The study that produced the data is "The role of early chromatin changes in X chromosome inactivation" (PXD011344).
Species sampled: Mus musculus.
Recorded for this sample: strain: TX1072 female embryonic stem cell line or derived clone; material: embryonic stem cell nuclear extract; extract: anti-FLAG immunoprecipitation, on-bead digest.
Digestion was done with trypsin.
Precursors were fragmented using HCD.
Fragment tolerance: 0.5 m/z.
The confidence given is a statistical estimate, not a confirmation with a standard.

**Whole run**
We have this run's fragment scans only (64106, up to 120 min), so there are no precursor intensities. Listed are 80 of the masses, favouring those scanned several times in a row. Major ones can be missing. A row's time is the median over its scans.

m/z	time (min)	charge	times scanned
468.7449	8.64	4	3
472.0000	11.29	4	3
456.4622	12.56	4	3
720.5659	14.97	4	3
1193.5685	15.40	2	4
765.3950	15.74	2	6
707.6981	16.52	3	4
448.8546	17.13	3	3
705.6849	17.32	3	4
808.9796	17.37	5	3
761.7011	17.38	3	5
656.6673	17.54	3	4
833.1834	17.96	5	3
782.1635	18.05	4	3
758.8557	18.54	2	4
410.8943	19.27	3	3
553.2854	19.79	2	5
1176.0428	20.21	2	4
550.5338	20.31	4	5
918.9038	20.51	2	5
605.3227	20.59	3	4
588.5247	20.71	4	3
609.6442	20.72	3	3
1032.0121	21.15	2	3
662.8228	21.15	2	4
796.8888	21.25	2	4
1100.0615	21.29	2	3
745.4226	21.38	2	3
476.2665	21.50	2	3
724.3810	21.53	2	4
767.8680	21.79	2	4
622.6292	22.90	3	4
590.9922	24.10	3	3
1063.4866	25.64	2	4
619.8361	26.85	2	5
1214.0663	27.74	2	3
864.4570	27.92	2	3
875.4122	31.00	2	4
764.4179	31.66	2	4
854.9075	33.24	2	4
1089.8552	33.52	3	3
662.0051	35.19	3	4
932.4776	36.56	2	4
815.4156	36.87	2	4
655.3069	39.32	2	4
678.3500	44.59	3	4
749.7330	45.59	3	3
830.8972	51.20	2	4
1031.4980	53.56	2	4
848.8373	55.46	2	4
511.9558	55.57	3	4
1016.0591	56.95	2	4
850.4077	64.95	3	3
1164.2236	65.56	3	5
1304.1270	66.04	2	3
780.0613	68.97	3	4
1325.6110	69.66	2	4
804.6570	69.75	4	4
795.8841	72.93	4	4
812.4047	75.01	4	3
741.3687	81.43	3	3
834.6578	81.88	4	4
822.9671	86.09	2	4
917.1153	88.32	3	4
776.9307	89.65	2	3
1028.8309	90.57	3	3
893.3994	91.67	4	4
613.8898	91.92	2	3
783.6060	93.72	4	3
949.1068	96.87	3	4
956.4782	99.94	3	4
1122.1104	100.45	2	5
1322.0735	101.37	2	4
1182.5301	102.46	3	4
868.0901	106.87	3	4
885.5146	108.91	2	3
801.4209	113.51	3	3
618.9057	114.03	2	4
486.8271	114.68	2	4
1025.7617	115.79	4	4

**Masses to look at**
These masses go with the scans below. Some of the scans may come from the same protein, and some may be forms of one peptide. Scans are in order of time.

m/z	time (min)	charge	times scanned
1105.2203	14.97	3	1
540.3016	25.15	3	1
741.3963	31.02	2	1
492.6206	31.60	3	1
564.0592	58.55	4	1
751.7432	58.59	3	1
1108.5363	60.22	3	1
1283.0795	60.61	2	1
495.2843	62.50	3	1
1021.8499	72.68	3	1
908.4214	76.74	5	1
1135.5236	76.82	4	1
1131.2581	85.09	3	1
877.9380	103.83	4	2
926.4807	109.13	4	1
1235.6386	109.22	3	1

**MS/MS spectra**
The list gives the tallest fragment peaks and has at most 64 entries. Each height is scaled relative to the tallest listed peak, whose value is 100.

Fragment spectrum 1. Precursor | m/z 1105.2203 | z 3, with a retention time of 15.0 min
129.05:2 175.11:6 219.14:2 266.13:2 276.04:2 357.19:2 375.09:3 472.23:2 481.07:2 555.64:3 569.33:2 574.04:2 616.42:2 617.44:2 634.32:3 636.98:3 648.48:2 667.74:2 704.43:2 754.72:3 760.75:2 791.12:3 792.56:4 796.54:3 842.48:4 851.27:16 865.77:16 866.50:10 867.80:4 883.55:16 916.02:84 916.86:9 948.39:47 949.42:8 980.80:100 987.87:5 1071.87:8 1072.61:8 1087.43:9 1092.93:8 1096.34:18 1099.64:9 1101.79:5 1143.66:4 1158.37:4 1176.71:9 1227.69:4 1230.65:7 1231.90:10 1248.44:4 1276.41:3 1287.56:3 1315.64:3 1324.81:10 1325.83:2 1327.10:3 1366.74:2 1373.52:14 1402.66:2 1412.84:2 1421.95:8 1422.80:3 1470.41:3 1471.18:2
Marked peaks: 175.11 y(1), 634.32 y(5), 1143.66 y(22)(2+), 1227.69 y(24)(2+), 1324.81 y(26)(2+), 883.55 y(26)(3+), 1373.52 y(27)(2+), 916.02 y(27)(3+), 1421.95 y(28)(2+), 948.39 y(28)(3+), 1470.41 y(29)(2+), 980.80 y(29)(3+), 375.09 b(3), 472.23 b(4), 569.33 b(5), 616.42 y(5)-H2O, 1315.64 y(26)-H2O(2+), 1412.84 y(28)-H2O(2+), 842.48 b(8)-H2O, 851.27 y(25)(3+) or y(15)(2+), 1099.64 precursor-H2O(3+)
Plausible peptides:
- VFQPPPPPPAPSGDGATEKERGPGGQQPPQHR [90%]

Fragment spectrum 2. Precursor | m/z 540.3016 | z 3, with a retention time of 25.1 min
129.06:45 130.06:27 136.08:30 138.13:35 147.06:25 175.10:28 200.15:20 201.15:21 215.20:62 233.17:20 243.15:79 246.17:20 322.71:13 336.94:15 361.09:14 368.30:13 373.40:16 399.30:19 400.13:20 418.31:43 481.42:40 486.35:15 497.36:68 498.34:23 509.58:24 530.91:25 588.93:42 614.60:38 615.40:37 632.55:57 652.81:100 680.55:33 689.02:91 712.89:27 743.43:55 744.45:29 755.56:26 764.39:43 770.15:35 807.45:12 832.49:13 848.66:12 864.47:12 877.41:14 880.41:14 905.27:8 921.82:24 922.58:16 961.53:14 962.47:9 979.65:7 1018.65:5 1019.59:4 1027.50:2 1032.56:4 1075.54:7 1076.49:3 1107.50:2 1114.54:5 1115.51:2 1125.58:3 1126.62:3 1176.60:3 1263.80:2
Marked peaks: 147.06 y(1), 400.13 y(3), 497.36 y(4), 807.45 y(7), 864.47 y(8), 961.53 y(9), 481.42 y(9)(2+), 1018.65 y(10), 1075.54 y(11), 1176.60 y(12), 588.93 y(12)(2+), 1263.80 y(13), 632.55 y(13)(2+), 689.02 y(14)(2+), 243.15 b(2), 755.56 b(8), 129.06 y(1)-H2O, 215.20 a(2), 498.34 y(4) iso1, 962.47 y(9) iso1, 1076.49 y(11) iso1
Plausible peptides:
- IELSTGGPGPNVPPRK [99%]

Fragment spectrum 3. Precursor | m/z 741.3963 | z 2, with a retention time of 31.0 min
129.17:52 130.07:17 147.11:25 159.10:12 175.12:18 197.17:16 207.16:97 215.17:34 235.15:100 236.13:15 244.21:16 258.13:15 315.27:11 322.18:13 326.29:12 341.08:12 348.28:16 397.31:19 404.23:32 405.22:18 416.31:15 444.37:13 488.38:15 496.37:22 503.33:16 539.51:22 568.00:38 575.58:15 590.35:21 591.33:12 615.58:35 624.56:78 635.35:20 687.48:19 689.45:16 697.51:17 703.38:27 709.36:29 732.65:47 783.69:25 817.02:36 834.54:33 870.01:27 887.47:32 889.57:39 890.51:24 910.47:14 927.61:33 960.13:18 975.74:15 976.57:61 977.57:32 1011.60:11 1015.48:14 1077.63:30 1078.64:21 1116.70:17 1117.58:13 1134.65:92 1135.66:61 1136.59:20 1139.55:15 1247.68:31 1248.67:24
Marked peaks: 147.11 y(1), 404.23 y(3), 503.33 y(4), 590.35 y(5), 703.38 y(6), 889.57 y(8), 976.57 y(9), 1077.63 y(10), 539.51 y(10)(2+), 1134.65 y(11), 568.00 y(11)(2+), 1247.68 y(12), 624.56 y(12)(2+), 235.15 b(2), 348.28 b(3), 405.22 b(4), 129.17 y(1)-H2O, 258.13 y(2)-H2O, 207.16 a(2), 732.65 precursor-H2O(2+), 890.51 y(8) iso1, 977.57 y(9) iso1, 1135.66 y(11) iso1, 1248.67 y(12) iso1
Plausible peptides:
- SFLGTSGELSVKEK [99%]

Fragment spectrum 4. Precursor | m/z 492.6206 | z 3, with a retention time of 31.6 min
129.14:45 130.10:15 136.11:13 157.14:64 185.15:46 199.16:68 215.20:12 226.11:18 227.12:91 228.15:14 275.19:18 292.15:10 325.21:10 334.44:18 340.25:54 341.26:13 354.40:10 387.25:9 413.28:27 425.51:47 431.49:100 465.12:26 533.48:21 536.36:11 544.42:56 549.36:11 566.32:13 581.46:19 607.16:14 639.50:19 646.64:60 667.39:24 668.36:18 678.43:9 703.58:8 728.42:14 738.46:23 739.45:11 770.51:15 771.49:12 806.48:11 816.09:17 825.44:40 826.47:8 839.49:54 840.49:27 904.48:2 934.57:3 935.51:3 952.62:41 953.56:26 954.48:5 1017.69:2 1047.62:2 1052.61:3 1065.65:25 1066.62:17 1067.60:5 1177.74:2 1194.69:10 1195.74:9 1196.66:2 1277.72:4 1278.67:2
Marked peaks: 275.19 y(2), 566.32 y(4), 667.39 y(5), 334.44 y(5)(2+), 839.49 y(7), 952.62 y(8), 1065.65 y(9), 533.48 y(9)(2+), 1194.69 y(10), 646.64 y(11)(2+), 431.49 y(11)(3+), 185.15 b(2), 129.14 y(1)-H2O, 549.36 y(4)-NH3, 934.57 y(8)-H2O, 935.51 y(8)-NH3, 1047.62 y(9)-H2O, 157.14 a(2), 738.46 y(6) or b(7), 136.11 immonium Y, 840.49 y(7) iso1, 953.56 y(8) iso1, 1066.62 y(9) iso1, 1195.74 y(10) iso1
Plausible peptides:
- LAPEIITATQYKK [99%]

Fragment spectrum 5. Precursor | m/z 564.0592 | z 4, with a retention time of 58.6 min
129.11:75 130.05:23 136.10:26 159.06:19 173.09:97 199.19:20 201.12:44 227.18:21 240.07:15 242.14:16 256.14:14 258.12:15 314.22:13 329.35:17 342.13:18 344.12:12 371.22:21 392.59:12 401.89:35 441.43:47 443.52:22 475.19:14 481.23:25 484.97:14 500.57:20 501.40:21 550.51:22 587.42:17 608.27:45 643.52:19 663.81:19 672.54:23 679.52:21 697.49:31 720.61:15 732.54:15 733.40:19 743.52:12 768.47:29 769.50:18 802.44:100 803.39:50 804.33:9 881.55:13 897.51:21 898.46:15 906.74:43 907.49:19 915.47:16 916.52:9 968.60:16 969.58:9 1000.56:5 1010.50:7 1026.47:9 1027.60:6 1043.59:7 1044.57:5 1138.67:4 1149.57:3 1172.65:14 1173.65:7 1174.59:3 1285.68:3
Marked peaks: 802.44 y(6), 401.89 y(6)(2+), 915.47 y(7), 1043.59 y(8), 1172.65 y(9), 1285.68 y(10), 643.52 y(10)(2+), 743.52 y(12)(2+), 906.74 y(16)(2+), 201.12 b(2), 314.22 b(3), 697.49 b(7), 768.47 b(8), 968.60 b(10), 484.97 b(10)(2+), 129.11 y(1)-H2O, 173.09 a(2), 159.06 immonium W, 769.50 b(8) iso1, 803.39 y(6) iso1, 916.52 y(7) iso1, 969.58 b(10) iso1, 1044.57 y(8) iso1, 1173.65 y(9) iso1
Plausible peptides:
- SLLKPSAAEAIEQLPEDWKK [99%]

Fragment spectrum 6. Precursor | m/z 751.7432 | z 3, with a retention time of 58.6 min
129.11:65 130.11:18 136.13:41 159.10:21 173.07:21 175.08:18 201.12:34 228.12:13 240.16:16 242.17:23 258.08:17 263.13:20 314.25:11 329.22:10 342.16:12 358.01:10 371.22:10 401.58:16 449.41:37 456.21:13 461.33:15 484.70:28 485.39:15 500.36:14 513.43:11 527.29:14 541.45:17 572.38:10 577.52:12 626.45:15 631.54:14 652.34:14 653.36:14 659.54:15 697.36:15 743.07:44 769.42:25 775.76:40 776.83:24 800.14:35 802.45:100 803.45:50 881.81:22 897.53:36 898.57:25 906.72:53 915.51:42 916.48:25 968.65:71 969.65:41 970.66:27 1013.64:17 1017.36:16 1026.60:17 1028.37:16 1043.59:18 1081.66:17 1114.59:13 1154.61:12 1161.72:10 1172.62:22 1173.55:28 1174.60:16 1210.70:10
Same neutral mass as scan 5, at another charge and at about the same time. The peaks in common include scan 5's b(7), b(10), b(10)(2+), y(6), y(7), y(8), y(9) and y(16)(2+).
Marked peaks: 461.33 y(3), 802.45 y(6), 915.51 y(7), 1043.59 y(8), 1172.62 y(9), 906.72 y(16)(2+), 201.12 b(2), 314.25 b(3), 626.45 b(6), 697.36 b(7), 897.53 b(9), 449.41 b(9)(2+), 968.65 b(10), 484.70 b(10)(2+), 1081.66 b(11), 541.45 b(11)(2+), 1210.70 b(12), 129.11 y(1)-H2O, 1154.61 y(9)-H2O, 173.07 a(2), 159.10 immonium W, 803.45 y(6) iso1, 898.57 b(9) iso1, 916.48 y(7) iso1, 969.65 b(10) iso1
Plausible peptides:
- SLLKPSAAEAIEQLPEDWKK [99%]

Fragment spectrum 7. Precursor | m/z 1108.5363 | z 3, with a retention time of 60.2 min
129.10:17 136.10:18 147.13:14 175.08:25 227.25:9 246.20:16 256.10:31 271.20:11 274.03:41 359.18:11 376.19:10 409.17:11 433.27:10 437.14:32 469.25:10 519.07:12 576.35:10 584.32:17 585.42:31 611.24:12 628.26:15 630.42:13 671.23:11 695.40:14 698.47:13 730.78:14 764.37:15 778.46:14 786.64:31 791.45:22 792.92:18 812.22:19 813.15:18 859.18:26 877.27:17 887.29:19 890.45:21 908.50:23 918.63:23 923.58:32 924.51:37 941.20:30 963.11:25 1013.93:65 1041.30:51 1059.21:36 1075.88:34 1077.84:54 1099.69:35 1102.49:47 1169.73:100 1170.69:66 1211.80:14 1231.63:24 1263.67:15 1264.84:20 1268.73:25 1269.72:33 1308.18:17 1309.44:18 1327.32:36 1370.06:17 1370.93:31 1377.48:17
Marked peaks: 147.13 y(1), 246.20 y(2), 359.18 y(3), 1169.73 y(12), 585.42 y(12)(2+), 1268.73 y(13), 698.47 y(20)(3+), 1370.06 y(26)(2+), 1041.30 y(29)(3+), 274.03 b(3), 437.14 b(4), 584.32 b(5), 671.23 b(6), 1231.63 b(11), 786.64 b(14)(2+), 1077.84 b(19)(2+), 129.10 y(1)-H2O, 256.10 b(3)-H2O, 175.08 a(2), 409.17 a(4), 136.10 immonium Y, 1170.69 y(12) iso1
Plausible peptides:
- DSAYFSDNDSEPDKKPEEVPGTSANALVLVK with an M+1 precursor [55%]
- DSAYFSDN(deam)DSEPDKKPEEVPGTSANALVLVK [15%]
- DSAYFSDNDSEPDKKPEEVPGTSAN(deam)ALVLVK [5%]

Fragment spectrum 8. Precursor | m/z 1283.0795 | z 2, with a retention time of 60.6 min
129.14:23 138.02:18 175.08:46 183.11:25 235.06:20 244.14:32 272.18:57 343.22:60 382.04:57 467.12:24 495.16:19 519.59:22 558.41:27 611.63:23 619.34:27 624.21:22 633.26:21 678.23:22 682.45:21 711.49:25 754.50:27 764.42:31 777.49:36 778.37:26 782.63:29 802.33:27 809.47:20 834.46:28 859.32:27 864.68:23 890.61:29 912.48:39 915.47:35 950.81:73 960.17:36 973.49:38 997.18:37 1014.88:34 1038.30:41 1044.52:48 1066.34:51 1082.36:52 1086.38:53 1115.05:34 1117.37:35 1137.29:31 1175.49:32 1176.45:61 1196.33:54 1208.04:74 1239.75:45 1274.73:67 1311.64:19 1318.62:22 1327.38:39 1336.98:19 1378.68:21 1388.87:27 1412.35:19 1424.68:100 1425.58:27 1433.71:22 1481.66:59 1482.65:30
Marked peaks: 175.08 y(1), 272.18 y(2), 343.22 y(3), 802.33 y(8), 859.32 y(9), 973.49 y(11), 1044.52 y(12), 1424.68 y(16), 1481.66 y(17), 1239.75 y(26)(2+), 235.06 b(2), 382.04 b(3), 495.16 b(4), 754.50 b(6), 912.48 b(8), 1318.62 b(13)-NH3, 1425.58 y(16) iso1, 1482.65 y(17) iso1
Plausible peptides:
- SM(ox)FLQMGTTAGPPGEAGGGAGMAEAPR [98%]

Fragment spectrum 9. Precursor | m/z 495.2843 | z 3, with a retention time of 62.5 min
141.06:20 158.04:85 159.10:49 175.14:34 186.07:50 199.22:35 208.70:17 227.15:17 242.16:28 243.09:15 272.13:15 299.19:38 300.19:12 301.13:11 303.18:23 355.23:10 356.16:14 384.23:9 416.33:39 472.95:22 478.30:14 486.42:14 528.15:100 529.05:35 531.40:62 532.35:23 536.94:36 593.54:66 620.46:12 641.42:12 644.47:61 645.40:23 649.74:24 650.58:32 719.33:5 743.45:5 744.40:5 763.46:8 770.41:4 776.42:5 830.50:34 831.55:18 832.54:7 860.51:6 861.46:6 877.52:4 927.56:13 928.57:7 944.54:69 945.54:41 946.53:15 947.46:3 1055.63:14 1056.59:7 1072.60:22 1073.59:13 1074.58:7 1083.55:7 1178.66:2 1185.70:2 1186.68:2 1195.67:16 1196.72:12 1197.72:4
Marked peaks: 175.14 y(1), 303.18 y(2), 416.33 y(3), 208.70 y(3)(2+), 531.40 y(4), 644.47 y(5), 830.50 y(6), 944.54 y(7), 472.95 y(7)(2+), 1072.60 y(8), 536.94 y(8)(2+), 1185.70 y(9), 593.54 y(9)(2+), 649.74 y(10)(2+), 186.07 b(2), 299.19 b(3), 927.56 y(7)-NH3, 158.04 a(2), 384.23 a(4), 159.10 immonium W, 532.35 y(4) iso1, 645.40 y(5) iso1, 831.55 y(6) iso1, 928.57 y(7)-NH3 iso1, 945.54 y(7) iso1, 1073.59 y(8) iso1
Plausible peptides:
- NALLQNWLDIKR [99%]

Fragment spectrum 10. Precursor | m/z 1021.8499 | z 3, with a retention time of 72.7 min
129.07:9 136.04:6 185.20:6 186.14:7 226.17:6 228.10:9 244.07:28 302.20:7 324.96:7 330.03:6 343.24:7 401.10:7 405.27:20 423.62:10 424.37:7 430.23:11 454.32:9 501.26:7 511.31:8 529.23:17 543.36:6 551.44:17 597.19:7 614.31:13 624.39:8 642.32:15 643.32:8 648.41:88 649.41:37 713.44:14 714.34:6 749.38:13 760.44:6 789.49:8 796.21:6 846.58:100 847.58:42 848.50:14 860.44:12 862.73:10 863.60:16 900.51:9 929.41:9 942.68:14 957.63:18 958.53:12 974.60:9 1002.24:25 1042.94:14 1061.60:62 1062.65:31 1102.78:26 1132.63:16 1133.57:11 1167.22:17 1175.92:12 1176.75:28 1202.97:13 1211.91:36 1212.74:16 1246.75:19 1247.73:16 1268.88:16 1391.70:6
Marked peaks: 244.07 y(2), 454.32 y(4), 551.44 y(5), 648.41 y(6), 324.96 y(6)(2+), 749.38 y(7), 846.58 y(8), 974.60 y(9), 1061.60 y(10), 1132.63 y(11), 1246.75 y(12), 1102.78 y(21)(2+), 1175.92 y(22)(2+), 1211.91 y(23)(2+), 129.07 b(2), 228.10 b(3), 343.24 b(4), 529.23 b(6), 642.32 b(7), 713.44 b(8), 860.44 b(9), 1002.24 b(20)(2+), 226.17 y(2)-H2O, 1167.22 y(22)-H2O(2+), 511.31 b(6)-H2O, 430.23 a(5), 501.26 a(6), 614.31 a(7), 957.63 b(19)-H2O(2+) or y(9)-NH3, 643.32 b(7) iso1, 649.41 y(6) iso1, 714.34 b(8) iso1, 847.58 y(8) iso1, 1062.65 y(10) iso1, 1133.57 y(11) iso1, 1247.73 y(12) iso1
Plausible peptides:
- GAVDDAIAFGEKTDQEGLNASQPTPPPLPK [99%]

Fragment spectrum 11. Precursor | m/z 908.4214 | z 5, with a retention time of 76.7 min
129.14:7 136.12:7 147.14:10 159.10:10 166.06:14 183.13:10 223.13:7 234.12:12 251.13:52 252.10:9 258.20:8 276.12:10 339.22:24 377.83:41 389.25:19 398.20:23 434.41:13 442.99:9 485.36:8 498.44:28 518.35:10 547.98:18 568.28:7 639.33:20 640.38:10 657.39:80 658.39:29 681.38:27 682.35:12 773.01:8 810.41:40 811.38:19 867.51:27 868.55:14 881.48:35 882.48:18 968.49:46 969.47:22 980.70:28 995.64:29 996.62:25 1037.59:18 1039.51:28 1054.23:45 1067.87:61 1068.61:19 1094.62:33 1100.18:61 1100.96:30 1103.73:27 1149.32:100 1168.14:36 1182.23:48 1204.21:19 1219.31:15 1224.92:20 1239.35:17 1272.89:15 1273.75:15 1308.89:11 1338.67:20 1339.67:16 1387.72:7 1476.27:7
Marked peaks: 147.14 y(1), 276.12 y(2), 389.25 y(3), 518.35 y(4), 681.38 y(5), 810.41 y(6), 881.48 y(7), 968.49 y(8), 1039.51 y(9), 1338.67 y(12), 1308.89 y(22)(2+), 1182.23 y(30)(3+), 1224.92 y(31)(3+), 251.13 b(2), 398.20 b(3), 485.36 b(4), 657.39 b(6), 377.83 b(7)(2+), 867.51 b(8), 434.41 b(8)(2+), 995.64 b(9), 498.44 b(9)(2+), 1094.62 b(10), 547.98 b(10)(2+), 1067.87 b(27)(3+), 129.14 y(1)-H2O, 258.20 y(2)-H2O, 568.28 b(5)-H2O, 639.33 b(6)-H2O, 223.13 a(2), 234.12 b(2)-NH3 or b(4)-H2O(2+), 1100.18 y(28)(3+) or b(28)(3+), 136.12 immonium Y, 640.38 b(6)-H2O iso1, 658.39 b(6) iso1, 682.35 y(5) iso1, 811.38 y(6) iso1, 868.55 b(8) iso1, 882.48 y(7) iso1, 969.47 y(8) iso1, 1339.67 y(12) iso1
Plausible peptides:
- IHFSTAPIQVFSTYSNEDYDRRNEDVDPMAASAEYELEK [99%]

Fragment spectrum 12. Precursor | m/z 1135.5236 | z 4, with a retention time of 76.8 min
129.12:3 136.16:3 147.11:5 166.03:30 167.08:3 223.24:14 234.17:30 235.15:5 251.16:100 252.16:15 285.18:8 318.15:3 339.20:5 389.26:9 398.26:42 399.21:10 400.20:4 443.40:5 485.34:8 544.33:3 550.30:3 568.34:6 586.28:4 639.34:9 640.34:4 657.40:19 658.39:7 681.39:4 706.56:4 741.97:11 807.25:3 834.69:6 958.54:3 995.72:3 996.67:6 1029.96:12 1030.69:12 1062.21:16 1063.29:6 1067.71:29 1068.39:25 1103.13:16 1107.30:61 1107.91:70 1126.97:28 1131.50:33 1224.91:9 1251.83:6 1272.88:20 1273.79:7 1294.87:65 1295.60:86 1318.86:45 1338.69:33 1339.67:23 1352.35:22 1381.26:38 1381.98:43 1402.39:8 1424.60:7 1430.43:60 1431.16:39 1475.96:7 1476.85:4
Marked peaks: 147.11 y(1), 389.26 y(3), 681.39 y(5), 1338.69 y(12), 741.97 y(19)(3+), 1430.43 y(24)(2+), 1224.91 y(31)(3+), 1294.87 y(33)(3+), 1352.35 y(35)(3+), 1381.26 y(36)(3+), 1475.96 y(38)(3+), 251.16 b(2), 398.26 b(3), 485.34 b(4), 586.28 b(5), 657.40 b(6), 995.72 b(9), 1067.71 b(27)(3+), 129.12 y(1)-H2O, 1103.13 y(19)-H2O(2+), 568.34 b(5)-H2O, 639.34 b(6)-H2O, 223.24 a(2), 136.16 immonium Y, 399.21 b(3) iso1, 640.34 b(6)-H2O iso1, 658.39 b(6) iso1, 1339.67 y(12) iso1
Plausible peptides:
- IHFSTAPIQVFSTYSNEDYDRRNEDVDPMAASAEYELEK with an M+1 precursor [55%]
- IHFSTAPIQVFSTYSNEDYDRRN(deam)EDVDPMAASAEYELEK [15%]
- IHFSTAPIQVFSTYSN(deam)EDYDRRNEDVDPMAASAEYELEK [5%]
- IHFSTAPIQ(deam)VFSTYSNEDYDRRNEDVDPMAASAEYELEK [5%]

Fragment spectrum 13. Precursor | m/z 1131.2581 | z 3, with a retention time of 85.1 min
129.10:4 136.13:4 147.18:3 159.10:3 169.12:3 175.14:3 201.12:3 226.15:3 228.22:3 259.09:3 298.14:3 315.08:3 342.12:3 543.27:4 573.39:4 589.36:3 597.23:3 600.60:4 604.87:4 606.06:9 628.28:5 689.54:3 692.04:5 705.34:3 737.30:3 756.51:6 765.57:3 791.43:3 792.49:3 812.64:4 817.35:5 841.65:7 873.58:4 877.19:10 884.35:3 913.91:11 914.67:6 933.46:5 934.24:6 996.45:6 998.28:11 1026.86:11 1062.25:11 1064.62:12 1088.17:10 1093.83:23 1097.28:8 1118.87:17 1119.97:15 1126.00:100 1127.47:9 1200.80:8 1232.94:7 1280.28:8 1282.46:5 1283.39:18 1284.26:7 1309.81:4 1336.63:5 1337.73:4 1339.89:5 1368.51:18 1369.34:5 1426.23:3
Marked peaks: 175.14 y(1), 606.06 y(11)(2+), 692.04 y(13)(2+), 756.51 y(14)(2+), 841.65 y(16)(2+), 877.19 y(17)(2+), 933.46 y(18)(2+), 998.28 y(19)(2+), 1062.25 y(20)(2+), 1118.87 y(21)(2+), 1232.94 y(23)(2+), 1283.39 y(24)(2+), 1339.89 y(25)(2+), 1368.51 y(26)(2+), 1026.86 y(29)(3+), 1064.62 y(30)(3+), 1093.83 y(31)(3+), 201.12 b(2), 315.08 b(3), 543.27 b(5), 228.22 y(2)-H2O, 342.12 y(3)-H2O, 298.14 b(3)-NH3
Plausible peptides:
- ISNNNNGLTEVLKEIAGLEATPPVRGNETNAR [99%]

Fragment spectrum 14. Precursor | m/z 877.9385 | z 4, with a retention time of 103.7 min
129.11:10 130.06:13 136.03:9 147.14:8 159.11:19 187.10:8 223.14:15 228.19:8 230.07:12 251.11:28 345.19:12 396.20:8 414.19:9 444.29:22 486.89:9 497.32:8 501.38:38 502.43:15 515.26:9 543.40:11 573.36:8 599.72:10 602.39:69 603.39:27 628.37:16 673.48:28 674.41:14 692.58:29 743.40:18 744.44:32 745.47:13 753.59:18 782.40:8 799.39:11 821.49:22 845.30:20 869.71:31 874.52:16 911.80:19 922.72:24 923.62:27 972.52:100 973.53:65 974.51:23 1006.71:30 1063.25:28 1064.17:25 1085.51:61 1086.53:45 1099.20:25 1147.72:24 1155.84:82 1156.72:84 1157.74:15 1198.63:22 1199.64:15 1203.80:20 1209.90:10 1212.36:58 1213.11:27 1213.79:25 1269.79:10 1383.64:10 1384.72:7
Marked peaks: 147.14 y(1), 515.26 y(4), 628.37 y(5), 1147.72 y(19)(2+), 1212.36 y(20)(2+), 251.11 b(2), 414.19 b(3), 1085.51 b(9), 129.11 y(1)-H2O, 130.06 y(1)-NH3, 497.32 y(4)-H2O, 874.52 y(7)-H2O, 223.14 a(2), 972.52 b(8) or y(16)(2+), 136.03 immonium Y, 1086.53 b(9) iso1
Plausible peptides:
- CFYGFQILIENVHSEMYSLLIDTYIRDPK with an M+1 precursor [75%]
- CFYGFQ(deam)ILIENVHSEMYSLLIDTYIRDPK [10%]
A deamidated peptide is hard to tell from a heavier isotope of the unmodified one.

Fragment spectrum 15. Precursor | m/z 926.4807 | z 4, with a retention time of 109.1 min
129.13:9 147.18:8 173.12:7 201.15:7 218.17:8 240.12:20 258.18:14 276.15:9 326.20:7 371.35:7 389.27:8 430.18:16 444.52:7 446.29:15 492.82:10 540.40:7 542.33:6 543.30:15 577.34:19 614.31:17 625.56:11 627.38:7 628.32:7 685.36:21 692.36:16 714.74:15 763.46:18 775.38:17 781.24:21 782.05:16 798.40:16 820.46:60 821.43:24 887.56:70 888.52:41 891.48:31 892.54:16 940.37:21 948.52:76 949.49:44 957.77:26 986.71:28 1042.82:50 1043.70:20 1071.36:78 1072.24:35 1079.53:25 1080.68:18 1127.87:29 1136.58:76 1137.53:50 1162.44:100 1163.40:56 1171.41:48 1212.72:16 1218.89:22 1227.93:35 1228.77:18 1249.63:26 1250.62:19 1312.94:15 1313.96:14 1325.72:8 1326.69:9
Marked peaks: 147.18 y(1), 276.15 y(2), 389.27 y(3), 446.29 y(4), 577.34 y(5), 692.36 y(6), 763.46 y(7), 820.46 y(8), 891.48 y(9), 948.52 y(10), 1079.53 y(11), 540.40 y(11)(2+), 1136.58 y(12), 1249.63 y(13), 625.56 y(13)(2+), 627.38 b(5), 887.56 b(7), 444.52 b(7)(2+), 492.82 b(8)(2+), 542.33 b(9)(2+), 1212.72 b(10), 1325.72 b(11), 957.77 b(16)(2+), 1042.82 b(18)(2+), 1071.36 b(19)(2+), 714.74 b(19)(3+), 1127.87 b(20)(2+), 1171.41 b(21)(2+), 781.24 b(21)(3+), 1227.93 b(22)(2+), 1312.94 b(24)(2+), 129.13 y(1)-H2O, 258.18 y(2)-H2O, 1218.89 b(22)-H2O(2+), 201.15 a(2), 821.43 y(8) iso1, 888.52 b(7) iso1, 892.54 y(9) iso1, 949.49 y(10) iso1, 1080.68 y(11) iso1, 1137.53 y(12) iso1, 1250.62 y(13) iso1
Plausible peptides:
- VERLELFPVELEKDSEGLGISIIGMGAGADMGLEK [99%]

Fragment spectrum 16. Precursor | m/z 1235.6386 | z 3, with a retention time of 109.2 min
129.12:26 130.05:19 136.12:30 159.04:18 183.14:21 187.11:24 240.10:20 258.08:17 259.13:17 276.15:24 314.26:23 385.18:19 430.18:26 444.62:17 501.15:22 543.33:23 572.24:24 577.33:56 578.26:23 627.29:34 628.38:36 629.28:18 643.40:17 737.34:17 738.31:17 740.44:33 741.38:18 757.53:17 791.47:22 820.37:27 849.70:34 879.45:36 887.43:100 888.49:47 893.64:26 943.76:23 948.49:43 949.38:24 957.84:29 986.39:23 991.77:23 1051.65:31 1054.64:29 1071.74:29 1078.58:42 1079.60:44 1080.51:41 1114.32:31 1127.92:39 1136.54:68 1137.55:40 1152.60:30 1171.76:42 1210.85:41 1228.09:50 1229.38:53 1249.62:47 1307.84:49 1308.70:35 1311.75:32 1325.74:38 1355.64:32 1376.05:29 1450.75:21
Marked peaks: 276.15 y(2), 577.33 y(5), 820.37 y(8), 948.49 y(10), 1079.60 y(11), 1136.54 y(12), 1249.62 y(13), 385.18 b(3), 627.29 b(5), 314.26 b(5)(2+), 740.44 b(6), 887.43 b(7), 444.62 b(7)(2+), 1325.74 b(11), 849.70 b(14)(2+), 957.84 b(16)(2+), 986.39 b(17)(2+), 1127.92 b(20)(2+), 1228.09 b(22)(2+), 129.12 y(1)-H2O, 258.08 y(2)-H2O, 1229.38 precursor-H2O(3+), 578.26 y(5) iso1, 741.38 b(6) iso1, 888.49 b(7) iso1, 949.38 y(10) iso1, 1137.55 y(12) iso1
Plausible peptides:
- VERLELFPVELEKDSEGLGISIIGMGAGADMGLEK with an M+2 precursor [99%]

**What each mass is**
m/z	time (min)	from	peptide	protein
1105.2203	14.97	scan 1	VFQPPPPPPAPSGDGATEKERGPGGQQPPQHR	Ppp1r9b
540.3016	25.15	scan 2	IELSTGGPGPNVPPRK	Peak1
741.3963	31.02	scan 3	SFLGTSGELSVKEK	Peak1
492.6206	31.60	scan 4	LAPEIITATQYKK	Peak1
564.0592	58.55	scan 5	SLLKPSAAEAIEQLPEDWKK	Lmtk2
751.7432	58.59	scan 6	SLLKPSAAEAIEQLPEDWKK	Lmtk2
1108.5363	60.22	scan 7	DSAYFSDNDSEPDKKPEEVPGTSANALVLVK with an M+1 precursor (uncertain)	Lmtk2, if the peptide is right
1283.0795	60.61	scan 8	SM(ox)FLQMGTTAGPPGEAGGGAGMAEAPR	Ppp1r9b
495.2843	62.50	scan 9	NALLQNWLDIKR	Peak1
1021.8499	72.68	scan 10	GAVDDAIAFGEKTDQEGLNASQPTPPPLPK	Peak1
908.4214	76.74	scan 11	IHFSTAPIQVFSTYSNEDYDRRNEDVDPMAASAEYELEK	Ppp1r9b
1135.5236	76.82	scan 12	IHFSTAPIQVFSTYSNEDYDRRNEDVDPMAASAEYELEK with an M+1 precursor (uncertain)	Ppp1r9b, if the peptide is right
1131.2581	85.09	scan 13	ISNNNNGLTEVLKEIAGLEATPPVRGNETNAR	Peak1
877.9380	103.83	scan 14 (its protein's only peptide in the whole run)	CFYGFQILIENVHSEMYSLLIDTYIRDPK with an M+1 precursor (uncertain)	Rrm2b (rests on one peptide)
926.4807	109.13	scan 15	VERLELFPVELEKDSEGLGISIIGMGAGADMGLEK	Ppp1r9b
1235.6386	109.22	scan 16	VERLELFPVELEKDSEGLGISIIGMGAGADMGLEK with an M+2 precursor	Ppp1r9b

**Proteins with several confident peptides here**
- Scans 1, 8, 11, 15 and 16: 4 peptides of Neurabin-2 (Ppp1r9b, Q6R891). These scans cover residues 59-85, 250-281, 449-487 and 489-523 of its 817 residues. Scan 12 may belong here too.
- Scans 2, 3, 4, 9, 10 and 13: 6 peptides of Inactive tyrosine-protein kinase PEAK1 (Peak1, Q69Z38). These scans cover residues 143-174, 545-560, 640-653, 1118-1147, 1566-1578 and 1677-1688 of its 1735 residues.